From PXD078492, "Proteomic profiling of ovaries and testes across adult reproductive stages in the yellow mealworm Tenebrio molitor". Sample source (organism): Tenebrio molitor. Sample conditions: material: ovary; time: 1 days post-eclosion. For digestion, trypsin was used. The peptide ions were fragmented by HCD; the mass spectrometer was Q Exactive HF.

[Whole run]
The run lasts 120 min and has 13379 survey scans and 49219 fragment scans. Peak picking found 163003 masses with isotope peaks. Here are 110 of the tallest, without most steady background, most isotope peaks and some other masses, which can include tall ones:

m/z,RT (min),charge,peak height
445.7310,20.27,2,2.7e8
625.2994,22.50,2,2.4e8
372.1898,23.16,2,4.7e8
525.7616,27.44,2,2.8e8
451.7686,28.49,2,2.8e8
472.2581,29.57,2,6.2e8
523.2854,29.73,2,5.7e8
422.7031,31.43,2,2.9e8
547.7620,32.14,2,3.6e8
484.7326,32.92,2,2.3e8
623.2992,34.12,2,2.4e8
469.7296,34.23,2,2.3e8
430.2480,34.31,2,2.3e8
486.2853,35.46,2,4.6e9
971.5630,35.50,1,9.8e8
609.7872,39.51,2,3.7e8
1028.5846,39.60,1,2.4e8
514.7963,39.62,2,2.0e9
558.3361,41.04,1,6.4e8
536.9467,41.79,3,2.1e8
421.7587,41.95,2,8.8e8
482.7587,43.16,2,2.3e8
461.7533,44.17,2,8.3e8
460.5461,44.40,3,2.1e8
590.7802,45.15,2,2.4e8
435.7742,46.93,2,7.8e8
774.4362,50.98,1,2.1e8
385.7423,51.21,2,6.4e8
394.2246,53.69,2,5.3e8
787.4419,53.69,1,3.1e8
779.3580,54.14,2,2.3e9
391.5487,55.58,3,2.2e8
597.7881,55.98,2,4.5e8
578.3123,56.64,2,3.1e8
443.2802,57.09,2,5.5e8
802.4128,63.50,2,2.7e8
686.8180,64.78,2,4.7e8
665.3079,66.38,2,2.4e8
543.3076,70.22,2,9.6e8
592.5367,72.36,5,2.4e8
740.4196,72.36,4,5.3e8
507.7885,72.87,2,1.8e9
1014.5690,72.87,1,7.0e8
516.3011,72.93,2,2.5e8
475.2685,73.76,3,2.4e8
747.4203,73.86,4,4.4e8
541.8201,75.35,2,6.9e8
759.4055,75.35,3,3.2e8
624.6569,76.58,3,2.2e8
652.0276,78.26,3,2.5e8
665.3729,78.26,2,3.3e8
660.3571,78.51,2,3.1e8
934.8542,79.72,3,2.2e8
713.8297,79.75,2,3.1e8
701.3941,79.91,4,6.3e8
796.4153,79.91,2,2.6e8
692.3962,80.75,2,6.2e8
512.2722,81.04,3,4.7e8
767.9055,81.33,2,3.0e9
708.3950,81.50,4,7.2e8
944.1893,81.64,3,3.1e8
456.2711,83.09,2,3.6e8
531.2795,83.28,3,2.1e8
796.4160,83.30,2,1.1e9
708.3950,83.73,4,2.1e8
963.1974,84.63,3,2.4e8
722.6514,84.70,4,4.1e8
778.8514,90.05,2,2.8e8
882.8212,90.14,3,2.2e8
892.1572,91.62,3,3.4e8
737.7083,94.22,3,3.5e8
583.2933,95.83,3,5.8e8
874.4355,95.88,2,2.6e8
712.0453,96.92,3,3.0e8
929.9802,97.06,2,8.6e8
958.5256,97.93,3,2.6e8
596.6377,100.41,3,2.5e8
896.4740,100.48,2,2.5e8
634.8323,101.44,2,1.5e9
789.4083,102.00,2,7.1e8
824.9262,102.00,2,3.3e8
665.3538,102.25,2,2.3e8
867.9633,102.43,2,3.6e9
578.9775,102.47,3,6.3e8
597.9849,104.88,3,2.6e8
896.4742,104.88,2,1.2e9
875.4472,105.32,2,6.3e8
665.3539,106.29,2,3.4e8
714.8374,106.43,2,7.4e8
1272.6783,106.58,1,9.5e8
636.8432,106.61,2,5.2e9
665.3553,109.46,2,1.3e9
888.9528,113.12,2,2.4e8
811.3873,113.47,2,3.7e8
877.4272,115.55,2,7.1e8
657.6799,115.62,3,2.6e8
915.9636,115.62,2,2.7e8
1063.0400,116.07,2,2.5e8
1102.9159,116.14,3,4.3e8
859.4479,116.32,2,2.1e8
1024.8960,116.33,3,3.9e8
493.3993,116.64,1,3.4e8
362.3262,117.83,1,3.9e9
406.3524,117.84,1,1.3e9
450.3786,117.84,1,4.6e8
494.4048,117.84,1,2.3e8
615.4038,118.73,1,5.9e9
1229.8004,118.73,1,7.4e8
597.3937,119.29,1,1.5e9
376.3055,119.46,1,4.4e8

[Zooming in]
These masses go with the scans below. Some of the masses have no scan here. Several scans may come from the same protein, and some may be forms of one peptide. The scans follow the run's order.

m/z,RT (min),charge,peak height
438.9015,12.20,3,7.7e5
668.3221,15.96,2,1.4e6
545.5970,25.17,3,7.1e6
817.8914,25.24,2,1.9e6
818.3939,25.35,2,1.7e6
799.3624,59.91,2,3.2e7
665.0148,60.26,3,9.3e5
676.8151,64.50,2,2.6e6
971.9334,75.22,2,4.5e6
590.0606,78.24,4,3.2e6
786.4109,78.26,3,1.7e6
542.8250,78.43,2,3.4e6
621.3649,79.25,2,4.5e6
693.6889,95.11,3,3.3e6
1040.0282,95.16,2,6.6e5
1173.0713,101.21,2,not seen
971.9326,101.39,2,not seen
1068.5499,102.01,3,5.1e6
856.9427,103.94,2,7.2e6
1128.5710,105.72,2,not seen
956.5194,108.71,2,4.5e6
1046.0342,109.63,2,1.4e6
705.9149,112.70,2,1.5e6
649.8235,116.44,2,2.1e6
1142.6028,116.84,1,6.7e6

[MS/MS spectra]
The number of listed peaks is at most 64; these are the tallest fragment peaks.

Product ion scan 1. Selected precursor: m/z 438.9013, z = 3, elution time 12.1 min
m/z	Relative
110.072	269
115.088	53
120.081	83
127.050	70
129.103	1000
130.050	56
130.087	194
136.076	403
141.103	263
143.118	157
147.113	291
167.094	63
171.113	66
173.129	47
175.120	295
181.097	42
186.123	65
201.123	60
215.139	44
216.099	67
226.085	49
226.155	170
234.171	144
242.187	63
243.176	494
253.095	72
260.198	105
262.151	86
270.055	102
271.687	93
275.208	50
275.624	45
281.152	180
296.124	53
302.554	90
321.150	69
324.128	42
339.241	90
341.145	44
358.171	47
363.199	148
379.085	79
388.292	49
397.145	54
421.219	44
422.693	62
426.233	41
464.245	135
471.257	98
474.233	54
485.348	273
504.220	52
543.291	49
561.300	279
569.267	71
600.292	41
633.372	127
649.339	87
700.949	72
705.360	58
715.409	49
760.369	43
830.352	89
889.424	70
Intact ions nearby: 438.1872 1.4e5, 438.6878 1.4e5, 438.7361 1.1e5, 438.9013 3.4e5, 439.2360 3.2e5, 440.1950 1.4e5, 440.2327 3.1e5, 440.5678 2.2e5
Likeliest peptide: (cam)-KGDLEDDPKLK - 50% / KGD(cam)LEDDPKLK - 20% / K(cam)GDLEDDPKLK - 5%
Ions assigned under the best match:
129.103,y1-H2O
130.087,y1-NH3
147.113,y1
186.123,b1
242.187,y2-H2O
243.176,y4++
260.198,y2
339.241,int PKL
341.145,b3-NH3
358.171,b3
388.292,y3
471.257,b4
485.348,y4
600.292,b5
715.409,y6
830.352,b7

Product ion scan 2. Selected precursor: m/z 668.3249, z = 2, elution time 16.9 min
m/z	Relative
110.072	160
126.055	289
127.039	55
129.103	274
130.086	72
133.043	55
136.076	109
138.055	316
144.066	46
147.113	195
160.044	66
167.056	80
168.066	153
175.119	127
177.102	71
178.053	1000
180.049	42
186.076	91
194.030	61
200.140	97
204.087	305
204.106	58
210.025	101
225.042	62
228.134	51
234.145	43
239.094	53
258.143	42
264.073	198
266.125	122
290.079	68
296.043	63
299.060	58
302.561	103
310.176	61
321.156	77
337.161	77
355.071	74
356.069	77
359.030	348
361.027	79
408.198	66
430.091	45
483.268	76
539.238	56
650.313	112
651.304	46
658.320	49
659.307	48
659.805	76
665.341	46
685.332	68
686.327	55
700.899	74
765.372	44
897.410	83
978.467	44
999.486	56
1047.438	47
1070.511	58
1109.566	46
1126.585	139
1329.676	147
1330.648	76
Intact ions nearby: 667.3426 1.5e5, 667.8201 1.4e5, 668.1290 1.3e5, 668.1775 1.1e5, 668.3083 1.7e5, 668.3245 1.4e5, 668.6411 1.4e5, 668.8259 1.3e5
Likeliest peptide: AGHAAYGQGVNYK - 75%
Ions assigned:
110.072,Imm-H
129.103,y1-H2O
130.086,y1-NH3
136.076,Imm-Y
147.113,y1
266.125,b3
310.176,y2
337.161,b4
408.198,b5
659.805,precursor-NH3++
999.486,y9
1070.511,y10

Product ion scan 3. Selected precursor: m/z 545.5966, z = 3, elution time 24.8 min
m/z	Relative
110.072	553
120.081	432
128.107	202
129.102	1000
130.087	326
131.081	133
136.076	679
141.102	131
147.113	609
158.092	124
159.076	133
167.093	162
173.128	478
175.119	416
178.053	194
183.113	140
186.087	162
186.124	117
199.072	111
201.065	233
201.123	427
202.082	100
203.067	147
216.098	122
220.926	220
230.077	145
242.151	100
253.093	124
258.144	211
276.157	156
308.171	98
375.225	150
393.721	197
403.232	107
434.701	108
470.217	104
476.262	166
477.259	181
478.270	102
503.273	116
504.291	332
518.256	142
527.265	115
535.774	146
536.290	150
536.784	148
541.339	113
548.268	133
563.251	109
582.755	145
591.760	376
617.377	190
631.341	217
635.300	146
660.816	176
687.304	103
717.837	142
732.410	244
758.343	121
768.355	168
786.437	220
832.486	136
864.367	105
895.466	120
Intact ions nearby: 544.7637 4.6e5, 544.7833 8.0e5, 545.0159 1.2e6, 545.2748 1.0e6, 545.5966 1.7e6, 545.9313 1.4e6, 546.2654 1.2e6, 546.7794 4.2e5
Likeliest peptide: VTNDDEESEKIVEK - 99%
Ions assigned:
129.102,y1-H2O
130.087,y1-NH3
147.113,y1
173.128,a2
183.113,b2-H2O
201.123,b2
258.144,y2-H2O
276.157,y2
375.225,y3
536.784,y9-H2O++
660.816,y11++
717.837,y12++
768.355,y13++
832.486,y7

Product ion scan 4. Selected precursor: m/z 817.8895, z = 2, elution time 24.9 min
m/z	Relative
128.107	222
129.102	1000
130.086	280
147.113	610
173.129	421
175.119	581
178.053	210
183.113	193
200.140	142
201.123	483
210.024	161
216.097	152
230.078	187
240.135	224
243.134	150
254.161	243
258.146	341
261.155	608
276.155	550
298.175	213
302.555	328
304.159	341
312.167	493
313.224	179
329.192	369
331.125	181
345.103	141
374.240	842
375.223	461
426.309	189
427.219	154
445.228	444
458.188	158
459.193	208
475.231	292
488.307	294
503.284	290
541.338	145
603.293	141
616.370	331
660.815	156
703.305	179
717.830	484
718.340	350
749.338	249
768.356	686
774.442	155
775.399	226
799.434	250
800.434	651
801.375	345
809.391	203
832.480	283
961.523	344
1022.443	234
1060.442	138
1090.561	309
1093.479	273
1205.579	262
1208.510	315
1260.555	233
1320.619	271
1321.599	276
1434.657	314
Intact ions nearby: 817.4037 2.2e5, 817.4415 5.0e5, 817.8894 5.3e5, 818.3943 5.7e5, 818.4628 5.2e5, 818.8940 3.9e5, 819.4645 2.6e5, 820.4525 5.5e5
Same neutral mass as scan 3, at another charge and at about the same time. Shared peaks include scan 3's b2, y1, y2, y3, y7, y11++, y12++ and y13++.
Likeliest peptide: VTNDDEESEKIVEK - 99%
Ions assigned:
129.102,y1-H2O
130.086,y1-NH3
147.113,y1
173.129,a2
183.113,b2-H2O
201.123,b2
258.146,y2-H2O
276.155,y2
331.125,int TND
345.103,int NDD
375.223,y3
488.307,y4
603.293,y10++
660.815,y11++
717.830,y12++
768.356,y13++
832.480,y7
961.523,y8
1090.561,y9
1205.579,y10
1260.555,b11
1320.619,y11
1434.657,y12

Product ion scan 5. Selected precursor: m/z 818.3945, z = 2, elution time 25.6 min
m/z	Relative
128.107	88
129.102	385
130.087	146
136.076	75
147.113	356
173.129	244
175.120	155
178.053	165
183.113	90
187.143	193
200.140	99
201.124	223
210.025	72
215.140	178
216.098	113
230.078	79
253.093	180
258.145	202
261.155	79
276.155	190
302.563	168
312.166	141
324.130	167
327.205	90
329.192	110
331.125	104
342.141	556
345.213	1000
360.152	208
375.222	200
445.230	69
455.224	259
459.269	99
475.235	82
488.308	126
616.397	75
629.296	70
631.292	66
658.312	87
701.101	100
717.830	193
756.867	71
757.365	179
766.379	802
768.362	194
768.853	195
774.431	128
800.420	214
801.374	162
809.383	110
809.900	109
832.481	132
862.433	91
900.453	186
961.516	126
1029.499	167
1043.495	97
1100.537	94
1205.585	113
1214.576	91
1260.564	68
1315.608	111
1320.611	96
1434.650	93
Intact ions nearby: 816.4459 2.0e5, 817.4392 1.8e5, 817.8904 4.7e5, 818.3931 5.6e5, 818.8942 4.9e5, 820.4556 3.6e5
Likeliest peptide: VTNDDEESEKIVEK via the M+1 peak - 99%
Ions assigned:
129.102,y1-H2O
130.087,y1-NH3
147.113,y1
173.129,a2
183.113,b2-H2O
201.124,b2
258.145,y2-H2O
276.155,y2
331.125,int TND
375.222,y3
488.308,y4
616.397,y5
717.830,y12++
768.362,y13++
809.383,precursor-NH3++
832.481,y7
961.516,y8
1205.585,y10
1260.564,b11
1320.611,y11
1434.650,y12

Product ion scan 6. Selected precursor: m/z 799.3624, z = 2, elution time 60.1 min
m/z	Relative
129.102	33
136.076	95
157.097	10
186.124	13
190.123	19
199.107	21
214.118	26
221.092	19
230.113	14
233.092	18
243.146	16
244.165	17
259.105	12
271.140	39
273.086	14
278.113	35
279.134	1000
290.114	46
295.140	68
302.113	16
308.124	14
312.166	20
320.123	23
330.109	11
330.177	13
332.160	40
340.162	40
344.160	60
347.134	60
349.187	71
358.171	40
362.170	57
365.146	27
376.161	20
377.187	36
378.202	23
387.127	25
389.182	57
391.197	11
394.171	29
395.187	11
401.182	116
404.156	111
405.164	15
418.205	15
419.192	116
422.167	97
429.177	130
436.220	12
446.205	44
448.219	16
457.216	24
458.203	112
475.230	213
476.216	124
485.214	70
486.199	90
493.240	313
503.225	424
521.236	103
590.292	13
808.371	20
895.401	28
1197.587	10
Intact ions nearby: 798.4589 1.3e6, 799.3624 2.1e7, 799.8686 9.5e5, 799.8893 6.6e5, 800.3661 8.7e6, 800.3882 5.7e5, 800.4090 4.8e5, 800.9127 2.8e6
Likeliest peptide: not identified

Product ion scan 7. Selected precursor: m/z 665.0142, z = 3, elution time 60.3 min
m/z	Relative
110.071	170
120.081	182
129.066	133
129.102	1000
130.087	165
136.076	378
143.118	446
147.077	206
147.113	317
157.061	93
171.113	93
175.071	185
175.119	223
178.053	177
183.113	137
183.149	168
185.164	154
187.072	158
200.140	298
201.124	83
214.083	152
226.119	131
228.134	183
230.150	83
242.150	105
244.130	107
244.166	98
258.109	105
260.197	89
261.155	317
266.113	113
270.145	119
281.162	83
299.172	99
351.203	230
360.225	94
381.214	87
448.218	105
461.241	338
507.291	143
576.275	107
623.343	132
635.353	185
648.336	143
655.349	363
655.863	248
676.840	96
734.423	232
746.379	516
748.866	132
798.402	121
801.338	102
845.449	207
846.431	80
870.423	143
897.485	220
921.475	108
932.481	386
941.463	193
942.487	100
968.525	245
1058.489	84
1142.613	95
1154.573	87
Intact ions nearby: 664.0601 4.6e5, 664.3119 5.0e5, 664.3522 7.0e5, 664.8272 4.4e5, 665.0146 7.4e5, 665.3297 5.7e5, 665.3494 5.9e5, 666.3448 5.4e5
Likeliest peptide: QVAVVGSGPSGLAC(cam)AHQLNK - 99%
Ions assigned:
110.071,Imm-H
129.102,y1-H2O
130.087,y1-NH3
147.113,y1
200.140,a2
228.134,b2
242.150,int GLA
244.130,y2-NH3
261.155,y2
281.162,b3-H2O
299.172,b3
381.214,b4-NH3
623.343,b7-H2O
648.336,y12++
676.840,y13++
746.379,b16++
748.866,y15++
798.402,y16++
870.423,y7
921.475,b11-H2O
941.463,y8
Further peaks fit a co-eluting peptide: SSGEAYVQFVNK/2 at m/z 664.83, with b2 175.071, y3 360.225, y4 507.291, y5 635.353, y6 734.423, y7 897.485, y8 968.525

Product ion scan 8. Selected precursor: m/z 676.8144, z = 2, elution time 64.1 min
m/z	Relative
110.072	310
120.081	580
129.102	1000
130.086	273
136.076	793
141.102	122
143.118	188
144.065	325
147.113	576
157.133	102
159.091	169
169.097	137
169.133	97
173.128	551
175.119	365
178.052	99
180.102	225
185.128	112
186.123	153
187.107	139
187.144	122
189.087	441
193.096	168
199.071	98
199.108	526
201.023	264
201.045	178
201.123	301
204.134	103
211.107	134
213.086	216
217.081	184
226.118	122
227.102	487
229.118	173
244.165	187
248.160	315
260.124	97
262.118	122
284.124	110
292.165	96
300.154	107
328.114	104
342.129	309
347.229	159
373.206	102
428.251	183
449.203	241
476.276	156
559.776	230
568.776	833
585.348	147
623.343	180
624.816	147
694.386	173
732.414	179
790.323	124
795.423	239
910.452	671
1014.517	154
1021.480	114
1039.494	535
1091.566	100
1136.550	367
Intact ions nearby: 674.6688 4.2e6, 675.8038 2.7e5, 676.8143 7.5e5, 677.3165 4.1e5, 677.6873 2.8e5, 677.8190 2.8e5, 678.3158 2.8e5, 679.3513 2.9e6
Likeliest peptide: DTPEDTAFEVTK - 99%
Ions assigned:
120.081,Imm-F
129.102,y1-H2O
130.086,y1-NH3
147.113,y1
189.087,a2
199.071,b2-H2O
217.081,b2
248.160,y2
342.129,int PED
347.229,y3
449.203,int TAFE
476.276,y4
559.776,y10-H2O++
568.776,y10++
623.343,y5
795.423,y7
910.452,y8
1021.480,y9-H2O
1039.494,y9
1136.550,y10

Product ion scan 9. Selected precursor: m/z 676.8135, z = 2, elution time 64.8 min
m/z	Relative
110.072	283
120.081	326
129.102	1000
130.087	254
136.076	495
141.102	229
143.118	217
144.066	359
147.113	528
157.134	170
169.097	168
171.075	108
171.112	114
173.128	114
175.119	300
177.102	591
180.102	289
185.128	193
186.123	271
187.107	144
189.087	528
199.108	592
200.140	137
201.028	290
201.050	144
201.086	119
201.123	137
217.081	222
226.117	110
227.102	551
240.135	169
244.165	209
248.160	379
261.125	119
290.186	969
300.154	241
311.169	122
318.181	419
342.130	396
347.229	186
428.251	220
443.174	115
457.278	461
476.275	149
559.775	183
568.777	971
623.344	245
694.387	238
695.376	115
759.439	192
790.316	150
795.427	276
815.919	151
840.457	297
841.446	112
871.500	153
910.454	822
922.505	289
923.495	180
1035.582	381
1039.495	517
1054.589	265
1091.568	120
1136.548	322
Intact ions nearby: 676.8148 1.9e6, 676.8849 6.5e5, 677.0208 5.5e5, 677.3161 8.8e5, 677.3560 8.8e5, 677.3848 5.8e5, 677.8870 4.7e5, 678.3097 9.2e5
Same precursor as scan 8. Shared peaks include scan 8's y3, y4, y5, y7, y8, y9, y10 and y10++.
Likeliest peptide: DTPEDTAFEVTK - 99%
Ions assigned:
120.081,Imm-F
129.102,y1-H2O
130.087,y1-NH3
147.113,y1
189.087,a2
217.081,b2
248.160,y2
342.130,int PED
347.229,y3
443.174,b4
476.275,y4
559.775,y10-H2O++
568.777,y10++
623.344,y5
694.387,y6
795.427,y7
910.454,y8
1039.495,y9
1136.548,y10

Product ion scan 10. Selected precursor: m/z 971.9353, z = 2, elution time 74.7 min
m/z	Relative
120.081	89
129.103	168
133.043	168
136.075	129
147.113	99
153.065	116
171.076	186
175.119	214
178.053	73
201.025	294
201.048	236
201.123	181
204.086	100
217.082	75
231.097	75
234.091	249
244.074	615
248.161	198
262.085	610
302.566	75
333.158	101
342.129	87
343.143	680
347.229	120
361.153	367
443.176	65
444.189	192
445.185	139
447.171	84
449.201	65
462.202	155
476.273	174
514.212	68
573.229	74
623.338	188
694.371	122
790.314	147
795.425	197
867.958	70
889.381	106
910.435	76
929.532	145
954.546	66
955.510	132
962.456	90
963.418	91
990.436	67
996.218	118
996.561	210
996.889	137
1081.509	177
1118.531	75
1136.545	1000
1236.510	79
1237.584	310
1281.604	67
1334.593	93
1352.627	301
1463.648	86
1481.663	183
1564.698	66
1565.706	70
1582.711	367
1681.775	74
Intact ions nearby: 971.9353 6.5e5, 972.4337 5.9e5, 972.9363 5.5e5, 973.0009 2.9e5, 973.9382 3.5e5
Compared with scan 8, the neutral mass is about 590.24 Da heavier. Recurring here: scan 8's y1, y2, y3, y4, y5, y7 and y10.
Likeliest peptide: C(cam)TVTEDTPEDTAFEVTK - 99%
Ions assigned:
120.081,Imm-F
129.103,y1-H2O
133.043,a1
147.113,y1
201.123,int TV
217.082,int DT
231.097,int TE
234.091,a2
244.074,b2-H2O
248.161,y2
262.085,b2
333.158,a3
342.129,int PED
343.143,b3-H2O
347.229,y3
361.153,b3
443.176,int EDTP
444.189,b4-H2O
447.171,int TEDT
449.201,int TAFE
462.202,b4
476.273,y4
514.212,int PEDTA
573.229,b5-H2O
623.338,y5
694.371,y6
795.425,y7
963.418,precursor-NH3++
1118.531,y10-H2O
1136.545,y10
1237.584,y11
1352.627,y12
1463.648,y13-H2O
1481.663,y13
1564.698,y14-H2O
1565.706,y14-H2O 13C
1582.711,y14
1681.775,y15

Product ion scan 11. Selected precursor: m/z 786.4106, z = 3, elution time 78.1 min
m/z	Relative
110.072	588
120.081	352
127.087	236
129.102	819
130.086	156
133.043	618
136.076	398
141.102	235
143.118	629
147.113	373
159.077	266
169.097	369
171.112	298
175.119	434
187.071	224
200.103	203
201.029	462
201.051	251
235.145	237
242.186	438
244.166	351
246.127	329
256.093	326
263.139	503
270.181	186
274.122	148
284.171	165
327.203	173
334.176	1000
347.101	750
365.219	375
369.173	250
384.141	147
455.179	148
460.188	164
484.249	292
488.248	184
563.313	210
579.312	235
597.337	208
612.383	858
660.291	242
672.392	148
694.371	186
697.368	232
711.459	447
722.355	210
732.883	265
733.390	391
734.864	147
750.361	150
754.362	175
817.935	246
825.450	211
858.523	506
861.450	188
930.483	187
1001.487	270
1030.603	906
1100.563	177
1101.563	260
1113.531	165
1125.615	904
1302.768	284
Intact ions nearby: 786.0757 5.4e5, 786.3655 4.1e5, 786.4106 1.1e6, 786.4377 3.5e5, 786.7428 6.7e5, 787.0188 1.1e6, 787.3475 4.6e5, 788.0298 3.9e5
Likeliest peptide: AVAQQHSPADLENHFVPLVQR via the M+1 peak - 90%
Ions assigned:
110.072,Imm-H
120.081,Imm-F
143.118,a2
171.112,b2
175.119,y1
612.383,y5
722.355,b7
817.935,y14++
858.523,y7
861.450,y15++

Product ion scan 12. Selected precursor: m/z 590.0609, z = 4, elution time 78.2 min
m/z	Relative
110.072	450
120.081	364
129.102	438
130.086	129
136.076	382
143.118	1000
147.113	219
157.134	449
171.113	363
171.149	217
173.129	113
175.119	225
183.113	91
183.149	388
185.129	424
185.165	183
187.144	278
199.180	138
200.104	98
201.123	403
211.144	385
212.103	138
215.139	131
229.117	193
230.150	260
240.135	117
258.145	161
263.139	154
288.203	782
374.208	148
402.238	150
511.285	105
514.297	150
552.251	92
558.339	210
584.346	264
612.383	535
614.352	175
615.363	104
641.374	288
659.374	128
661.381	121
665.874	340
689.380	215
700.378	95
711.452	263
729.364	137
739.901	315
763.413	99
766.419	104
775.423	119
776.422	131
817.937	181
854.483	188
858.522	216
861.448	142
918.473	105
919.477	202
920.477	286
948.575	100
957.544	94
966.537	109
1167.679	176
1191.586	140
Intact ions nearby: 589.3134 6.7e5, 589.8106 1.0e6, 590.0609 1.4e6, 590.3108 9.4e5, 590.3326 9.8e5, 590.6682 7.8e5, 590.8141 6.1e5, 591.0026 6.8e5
Likeliest peptide: AVAQQHSPADLENHFVPLVQR via the M+1 peak - 90%
Ions assigned:
110.072,Imm-H
120.081,Imm-F
143.118,a2
171.113,b2
175.119,y1
612.383,y5
711.452,y6
817.937,y14++
858.522,y7
861.448,y15++

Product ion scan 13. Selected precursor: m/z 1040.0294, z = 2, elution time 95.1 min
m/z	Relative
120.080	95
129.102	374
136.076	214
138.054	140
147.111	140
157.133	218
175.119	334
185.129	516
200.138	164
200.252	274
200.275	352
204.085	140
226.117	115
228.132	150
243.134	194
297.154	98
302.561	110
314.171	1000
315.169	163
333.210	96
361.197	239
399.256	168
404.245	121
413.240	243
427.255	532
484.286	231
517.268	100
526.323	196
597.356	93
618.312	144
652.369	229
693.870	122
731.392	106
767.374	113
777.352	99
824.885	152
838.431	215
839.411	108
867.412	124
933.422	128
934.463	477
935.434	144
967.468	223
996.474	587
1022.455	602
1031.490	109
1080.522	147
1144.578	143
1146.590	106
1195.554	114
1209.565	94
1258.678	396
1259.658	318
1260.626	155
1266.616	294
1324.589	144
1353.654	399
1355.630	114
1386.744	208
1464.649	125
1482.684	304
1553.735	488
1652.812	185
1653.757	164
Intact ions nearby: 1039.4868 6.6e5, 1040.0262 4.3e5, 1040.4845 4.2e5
Likeliest peptide: ALEIVAESGEIEADTFKEK - 99%
Ions assigned:
120.080,Imm-F
129.102,y1-H2O
147.111,y1
157.133,a2
185.129,b2
314.171,b3
404.245,y3
413.240,int EIVA
427.255,b4
526.323,b5
597.356,b6
652.369,y5
838.431,y7
967.468,y8
1266.616,y11
1353.654,y12
1482.684,y13
1553.735,y14
1652.812,y15

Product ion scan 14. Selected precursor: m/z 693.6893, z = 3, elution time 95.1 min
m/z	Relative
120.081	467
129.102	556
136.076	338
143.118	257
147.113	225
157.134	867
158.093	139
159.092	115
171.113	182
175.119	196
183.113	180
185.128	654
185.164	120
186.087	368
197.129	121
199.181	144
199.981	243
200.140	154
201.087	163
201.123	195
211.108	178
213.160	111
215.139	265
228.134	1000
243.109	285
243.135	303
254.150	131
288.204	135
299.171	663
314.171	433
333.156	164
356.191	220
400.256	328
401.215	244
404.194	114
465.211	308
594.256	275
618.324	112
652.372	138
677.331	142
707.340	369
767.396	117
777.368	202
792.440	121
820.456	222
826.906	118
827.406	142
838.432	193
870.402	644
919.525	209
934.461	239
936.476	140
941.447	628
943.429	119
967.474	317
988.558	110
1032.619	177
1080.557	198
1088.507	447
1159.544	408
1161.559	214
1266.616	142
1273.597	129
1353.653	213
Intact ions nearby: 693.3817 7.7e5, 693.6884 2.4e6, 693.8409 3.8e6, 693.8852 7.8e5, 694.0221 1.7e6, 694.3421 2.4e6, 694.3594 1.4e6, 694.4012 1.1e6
Same neutral mass as scan 13, in a different charge state and at about the same time. Recurring here: that scan's b2, b3, y1, y5, y7, y8, y11 and y12.
Likeliest peptide: ALEIVAESGEIEADTFKEK - 99%
Ions assigned:
120.081,Imm-F
129.102,y1-H2O
147.113,y1
157.134,a2
185.128,b2
314.171,b3
652.372,y5
677.331,y12++
767.396,y6
777.368,y14++
826.906,y15++
827.406,y15++ 13C
838.432,y7
967.474,y8
1080.557,y9
1266.616,y11
1353.653,y12
Further peaks fit a co-eluting peptide: INAFAYLEC(cam)SAK/2 at m/z 693.84, with b2 228.134, b3 299.171, y4 465.211, y5 594.256, y6 707.340, y7 870.402, y9 1088.507, y10 1159.544, y11 1273.597

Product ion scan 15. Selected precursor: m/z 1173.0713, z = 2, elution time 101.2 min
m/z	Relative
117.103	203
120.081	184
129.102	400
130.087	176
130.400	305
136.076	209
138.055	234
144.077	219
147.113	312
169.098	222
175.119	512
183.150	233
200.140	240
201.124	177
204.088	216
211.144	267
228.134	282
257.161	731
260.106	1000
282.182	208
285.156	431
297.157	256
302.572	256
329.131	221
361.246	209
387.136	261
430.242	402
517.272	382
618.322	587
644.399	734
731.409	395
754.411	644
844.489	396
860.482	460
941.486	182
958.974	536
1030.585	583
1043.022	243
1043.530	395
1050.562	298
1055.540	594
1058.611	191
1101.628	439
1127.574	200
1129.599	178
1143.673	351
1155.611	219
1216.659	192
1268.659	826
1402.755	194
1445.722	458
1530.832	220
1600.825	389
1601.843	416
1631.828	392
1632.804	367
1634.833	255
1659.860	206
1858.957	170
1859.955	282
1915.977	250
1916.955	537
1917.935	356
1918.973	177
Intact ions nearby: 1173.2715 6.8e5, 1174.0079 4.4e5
Likeliest peptide: VC(cam)PAPC(cam)EGAC(cam)VLGISEPSVTIK via the M+1 peak - 99%
Ions assigned:
129.102,y1-H2O
130.087,y1-NH3
147.113,y1
260.106,b2
329.131,int C(cam)PA
361.246,y3
387.136,int PC(cam)E
644.399,y6
860.482,y8
958.974,y18++
1030.585,y10
1043.022,y20++
1043.530,y20++ 13C
1143.673,y11
1402.755,y13
1530.832,y15
1659.860,y16
1916.955,y18

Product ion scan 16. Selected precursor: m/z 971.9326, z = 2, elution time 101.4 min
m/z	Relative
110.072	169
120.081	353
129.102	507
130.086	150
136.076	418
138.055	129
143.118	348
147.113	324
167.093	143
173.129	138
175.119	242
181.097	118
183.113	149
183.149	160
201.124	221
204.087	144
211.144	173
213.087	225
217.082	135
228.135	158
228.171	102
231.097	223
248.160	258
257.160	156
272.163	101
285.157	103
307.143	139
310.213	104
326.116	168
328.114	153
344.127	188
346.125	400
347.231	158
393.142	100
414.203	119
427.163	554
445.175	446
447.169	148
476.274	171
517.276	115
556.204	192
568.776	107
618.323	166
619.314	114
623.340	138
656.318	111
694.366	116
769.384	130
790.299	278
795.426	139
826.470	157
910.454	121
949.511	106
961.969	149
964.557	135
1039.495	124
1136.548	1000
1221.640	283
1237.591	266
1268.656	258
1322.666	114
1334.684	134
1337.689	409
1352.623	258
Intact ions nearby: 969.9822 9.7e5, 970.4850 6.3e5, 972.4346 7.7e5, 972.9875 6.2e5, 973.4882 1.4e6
Same precursor as scan 10, but 27 min later. Shared peaks include scan 10's y2, y3, y4, y5, y7, y10, y11 and y12.
Likeliest peptide: C(cam)TVTEDTPEDTAFEVTK - 99%
Ions assigned:
120.081,Imm-F
129.102,y1-H2O
130.086,y1-NH3
147.113,y1
248.160,y2
328.114,int TED-H2O
346.125,int TED
347.231,y3
447.169,int TEDT
476.274,y4
568.776,y10++
623.340,y5
795.426,y7
910.454,y8
1039.495,y9
1136.548,y10
1237.591,y11
1352.623,y12

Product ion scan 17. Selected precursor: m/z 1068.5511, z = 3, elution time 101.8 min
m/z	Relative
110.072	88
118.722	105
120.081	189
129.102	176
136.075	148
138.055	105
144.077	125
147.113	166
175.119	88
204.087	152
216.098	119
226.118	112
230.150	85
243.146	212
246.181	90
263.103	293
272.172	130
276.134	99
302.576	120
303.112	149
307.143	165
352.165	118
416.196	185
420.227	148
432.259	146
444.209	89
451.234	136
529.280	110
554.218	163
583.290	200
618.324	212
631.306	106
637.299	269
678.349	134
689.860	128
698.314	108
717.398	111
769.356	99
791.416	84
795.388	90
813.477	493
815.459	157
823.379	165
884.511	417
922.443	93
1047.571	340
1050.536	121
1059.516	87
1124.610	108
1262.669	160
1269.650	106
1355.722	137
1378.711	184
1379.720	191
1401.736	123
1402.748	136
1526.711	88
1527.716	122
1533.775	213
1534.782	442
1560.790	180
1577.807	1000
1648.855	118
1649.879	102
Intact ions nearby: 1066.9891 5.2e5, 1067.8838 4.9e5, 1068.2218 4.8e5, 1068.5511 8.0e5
Likeliest peptide: none found

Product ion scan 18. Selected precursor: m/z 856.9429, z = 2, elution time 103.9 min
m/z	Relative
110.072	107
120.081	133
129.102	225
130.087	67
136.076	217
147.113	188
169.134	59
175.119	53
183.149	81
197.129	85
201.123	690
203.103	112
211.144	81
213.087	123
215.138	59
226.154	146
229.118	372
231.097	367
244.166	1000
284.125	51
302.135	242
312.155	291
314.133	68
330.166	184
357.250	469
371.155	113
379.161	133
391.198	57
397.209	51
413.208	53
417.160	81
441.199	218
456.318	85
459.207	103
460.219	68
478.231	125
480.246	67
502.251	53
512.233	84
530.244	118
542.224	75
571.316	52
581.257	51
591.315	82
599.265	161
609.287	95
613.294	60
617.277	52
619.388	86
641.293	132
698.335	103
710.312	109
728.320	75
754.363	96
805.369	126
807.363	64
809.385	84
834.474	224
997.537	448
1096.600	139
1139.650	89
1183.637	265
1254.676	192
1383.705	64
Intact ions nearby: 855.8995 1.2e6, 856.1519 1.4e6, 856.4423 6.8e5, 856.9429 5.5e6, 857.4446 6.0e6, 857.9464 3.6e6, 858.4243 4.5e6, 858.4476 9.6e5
Likeliest peptide: DITEASVYSQYVLPK - 99%
Ions assigned:
129.102,y1-H2O
130.087,y1-NH3
136.076,Imm-Y
147.113,y1
183.149,int LP-CO
197.129,int IT-H2O
201.123,a2
203.103,int TE-CO
211.144,int LP
213.087,int TE-H2O
215.138,int IT
226.154,y2-H2O
229.118,b2
231.097,int TE
244.166,y2
284.125,int TEA-H2O
302.135,int TEA
312.155,b3-H2O
330.166,b3
357.250,y3
379.161,int YSQ
391.198,int QYV
441.199,b4-H2O
456.318,y4
459.207,b4
478.231,int VYSQ
502.251,a5
512.233,b5-H2O
530.244,b5
542.224,int YSQY
599.265,b6-H2O
617.277,b6
619.388,y5
698.335,b7-H2O
834.474,y7
997.537,y8
1096.600,y9
1183.637,y10
1254.676,y11
1383.705,y12

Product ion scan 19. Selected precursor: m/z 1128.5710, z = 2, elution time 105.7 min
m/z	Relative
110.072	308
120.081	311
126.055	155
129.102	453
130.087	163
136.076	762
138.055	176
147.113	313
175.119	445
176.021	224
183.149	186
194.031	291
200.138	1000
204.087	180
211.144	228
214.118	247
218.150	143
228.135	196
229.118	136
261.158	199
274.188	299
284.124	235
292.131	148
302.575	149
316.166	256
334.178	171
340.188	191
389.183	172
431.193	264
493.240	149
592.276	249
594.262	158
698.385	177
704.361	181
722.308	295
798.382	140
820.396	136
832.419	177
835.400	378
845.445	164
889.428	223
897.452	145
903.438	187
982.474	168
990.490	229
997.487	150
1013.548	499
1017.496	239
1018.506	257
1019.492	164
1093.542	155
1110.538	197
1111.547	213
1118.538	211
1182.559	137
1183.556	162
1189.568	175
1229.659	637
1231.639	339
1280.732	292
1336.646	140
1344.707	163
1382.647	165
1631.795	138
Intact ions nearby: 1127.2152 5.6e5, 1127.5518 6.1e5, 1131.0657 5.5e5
Likeliest peptide: VFSILTQEFTDNGQGQVSGVK via the M+2 peak - 50%
Ions assigned:
120.081,Imm-F
129.102,y1-H2O
130.087,y1-NH3
147.113,y1
316.166,b3-H2O
334.178,b3
1189.568,y12
1336.646,y13

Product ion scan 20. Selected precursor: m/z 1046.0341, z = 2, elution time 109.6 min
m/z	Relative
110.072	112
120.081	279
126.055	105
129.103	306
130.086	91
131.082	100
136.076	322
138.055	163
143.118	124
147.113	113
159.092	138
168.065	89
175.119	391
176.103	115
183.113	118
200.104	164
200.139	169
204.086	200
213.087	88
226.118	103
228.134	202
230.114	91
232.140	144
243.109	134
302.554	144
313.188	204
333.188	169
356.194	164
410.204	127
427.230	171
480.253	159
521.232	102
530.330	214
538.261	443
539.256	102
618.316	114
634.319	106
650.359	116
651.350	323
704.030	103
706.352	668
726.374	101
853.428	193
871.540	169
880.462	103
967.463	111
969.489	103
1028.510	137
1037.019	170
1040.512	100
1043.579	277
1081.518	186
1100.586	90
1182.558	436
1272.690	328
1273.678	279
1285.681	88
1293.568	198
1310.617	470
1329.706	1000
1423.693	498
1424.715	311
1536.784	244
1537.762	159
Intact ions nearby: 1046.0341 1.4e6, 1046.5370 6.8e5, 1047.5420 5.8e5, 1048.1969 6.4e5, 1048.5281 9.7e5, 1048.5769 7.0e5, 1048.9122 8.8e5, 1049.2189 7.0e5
Likeliest peptide: QALNQLLQTNNFPEFTGR - 99%
Ions assigned:
120.081,Imm-F
175.119,y1
200.104,b2
200.139,int LN-CO
228.134,int LN
230.114,int QT
232.140,y2
243.109,int NQ
313.188,b3
333.188,y3
356.194,int LNQ
410.204,b4-NH3
427.230,b4
480.253,y4
538.261,b5-NH3
650.359,b6-H2O
651.350,b6-NH3
706.352,y6
853.428,y7
967.463,y8
1037.019,precursor-H2O++
1081.518,y9
1182.558,y10
1310.617,y11
1423.693,y12
1536.784,y13

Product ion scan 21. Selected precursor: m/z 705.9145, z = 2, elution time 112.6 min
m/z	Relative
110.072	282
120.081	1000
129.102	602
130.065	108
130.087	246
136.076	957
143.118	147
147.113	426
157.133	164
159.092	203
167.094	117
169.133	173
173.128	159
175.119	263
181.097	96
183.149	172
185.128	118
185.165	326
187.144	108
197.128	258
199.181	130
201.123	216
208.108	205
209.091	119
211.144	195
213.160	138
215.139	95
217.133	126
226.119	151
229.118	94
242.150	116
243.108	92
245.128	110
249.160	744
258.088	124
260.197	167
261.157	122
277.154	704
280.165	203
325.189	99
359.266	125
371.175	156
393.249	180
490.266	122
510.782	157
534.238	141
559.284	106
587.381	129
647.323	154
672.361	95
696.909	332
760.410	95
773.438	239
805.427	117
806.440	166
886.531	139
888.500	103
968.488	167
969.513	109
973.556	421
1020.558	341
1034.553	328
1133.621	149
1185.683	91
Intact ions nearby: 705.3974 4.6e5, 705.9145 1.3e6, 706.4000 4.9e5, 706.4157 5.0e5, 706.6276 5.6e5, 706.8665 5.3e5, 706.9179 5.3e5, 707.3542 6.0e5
Likeliest peptide: QPVISIADLDVLK - 99%
Ions assigned:
129.102,y1-H2O
130.087,y1-NH3
147.113,y1
208.108,b2-H2O
209.091,b2-NH3
226.119,b2
260.197,y2
325.189,b3
359.266,y3
587.381,y5
696.909,precursor-H2O++
773.438,y7
806.440,b8-H2O
886.531,y8
973.556,y9
1034.553,b10-H2O
1133.621,b11-H2O

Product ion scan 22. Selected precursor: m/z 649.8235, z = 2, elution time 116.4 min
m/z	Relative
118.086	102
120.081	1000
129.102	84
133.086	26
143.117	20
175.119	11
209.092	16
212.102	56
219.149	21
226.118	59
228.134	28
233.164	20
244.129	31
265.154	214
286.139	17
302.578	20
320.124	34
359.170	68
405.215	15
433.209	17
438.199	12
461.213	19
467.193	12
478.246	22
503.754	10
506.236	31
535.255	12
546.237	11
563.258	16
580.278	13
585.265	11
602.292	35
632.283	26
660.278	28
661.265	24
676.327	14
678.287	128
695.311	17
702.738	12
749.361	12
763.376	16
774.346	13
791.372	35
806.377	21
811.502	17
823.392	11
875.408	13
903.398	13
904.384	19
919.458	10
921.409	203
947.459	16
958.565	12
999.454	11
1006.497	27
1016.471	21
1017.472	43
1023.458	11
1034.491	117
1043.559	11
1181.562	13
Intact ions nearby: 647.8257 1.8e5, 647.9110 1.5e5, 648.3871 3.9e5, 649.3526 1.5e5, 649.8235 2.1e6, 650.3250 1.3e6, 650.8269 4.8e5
Likeliest peptide: DKPNFFGDLFV - 98%
Ions assigned:
118.086,y1
120.081,Imm-F
212.102,int PN
226.118,b2-H2O
244.129,b2
265.154,y2
286.139,int GDL
320.124,int FGD
359.170,int PNF
433.209,int FGDL
438.199,b4-NH3
467.193,int FFGD
506.236,int PNFF
563.258,int PNFFG
585.265,b5-NH3
602.292,b5
678.287,int PNFFGD
749.361,b6
806.377,b7
903.398,b8-H2O
904.384,b8-NH3
921.409,b8
1006.497,a9
1017.472,b9-NH3
1034.491,b9
1181.562,b10

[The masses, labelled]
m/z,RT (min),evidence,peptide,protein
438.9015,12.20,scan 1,(cam)-KGDLEDDPKLK (only a guess),"B1 protein (Q27017), if the peptide is right"
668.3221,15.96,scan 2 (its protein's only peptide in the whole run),AGHAAYGQGVNYK (uncertain),"Uncharacterized protein (A0A8J6L7V0), if the peptide is right (rests on one peptide)"
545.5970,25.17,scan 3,VTNDDEESEKIVEK,B1 protein (Q27017)
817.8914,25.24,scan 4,VTNDDEESEKIVEK,B1 protein (Q27017)
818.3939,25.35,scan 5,VTNDDEESEKIVEK via the M+1 peak,B1 protein (Q27017)
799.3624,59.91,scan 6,no label,-
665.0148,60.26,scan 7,QVAVVGSGPSGLAC(cam)AHQLNK,Glutamate synthase [NADH] (A0A8J6H7Q2)
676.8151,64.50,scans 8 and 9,DTPEDTAFEVTK,B1 protein (Q27017)
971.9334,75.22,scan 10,C(cam)TVTEDTPEDTAFEVTK,B1 protein (Q27017)
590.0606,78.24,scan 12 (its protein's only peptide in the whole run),AVAQQHSPADLENHFVPLVQR via the M+1 peak,Protein phosphatase PP2A regulatory subunit A (A0A8J6HBN3) (rests on one peptide)
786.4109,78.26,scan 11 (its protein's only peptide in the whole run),AVAQQHSPADLENHFVPLVQR via the M+1 peak,Protein phosphatase PP2A regulatory subunit A (A0A8J6HBN3) (rests on one peptide)
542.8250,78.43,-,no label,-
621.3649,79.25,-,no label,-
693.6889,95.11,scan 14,ALEIVAESGEIEADTFKEK,B1 protein (Q27017)
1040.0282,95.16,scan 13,ALEIVAESGEIEADTFKEK,B1 protein (Q27017)
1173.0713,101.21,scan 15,VC(cam)PAPC(cam)EGAC(cam)VLGISEPSVTIK via the M+1 peak,Glutamate synthase [NADH] (A0A8J6H7Q2)
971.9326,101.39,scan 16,C(cam)TVTEDTPEDTAFEVTK,B1 protein (Q27017)
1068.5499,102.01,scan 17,no label,-
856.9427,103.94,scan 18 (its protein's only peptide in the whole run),DITEASVYSQYVLPK,Small ribosomal subunit protein eS26 (A0A8J6HM44) (rests on one peptide)
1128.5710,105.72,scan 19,VFSILTQEFTDNGQGQVSGVK via the M+2 peak (uncertain),"Glutamate synthase [NADH] (A0A8J6H7Q2), if the peptide is right"
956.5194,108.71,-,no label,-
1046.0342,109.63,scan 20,QALNQLLQTNNFPEFTGR,Glutamate synthase [NADH] (A0A8J6H7Q2)
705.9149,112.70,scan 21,QPVISIADLDVLK,Glutamate synthase [NADH] (A0A8J6H7Q2)
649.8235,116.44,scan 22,DKPNFFGDLFV,B1 protein (Q27017)
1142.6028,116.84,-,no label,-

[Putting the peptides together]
- Scans 3, 4, 5, 8, 9, 10, 13, 14, 16 and 22: 5 peptides of B1 protein (Q27017). These scans cover residues 63-81, 85-115 and 120-130 of its 130 residues. Scan 1 may belong here too.
- Scans 7, 15, 20 and 21: 4 peptides of Glutamate synthase [NADH] (GEV33_013524, A0A8J6H7Q2). These scans cover residues 571-583, 1615-1654 and 1682-1701 of its 2035 residues. Scan 19 may belong here too.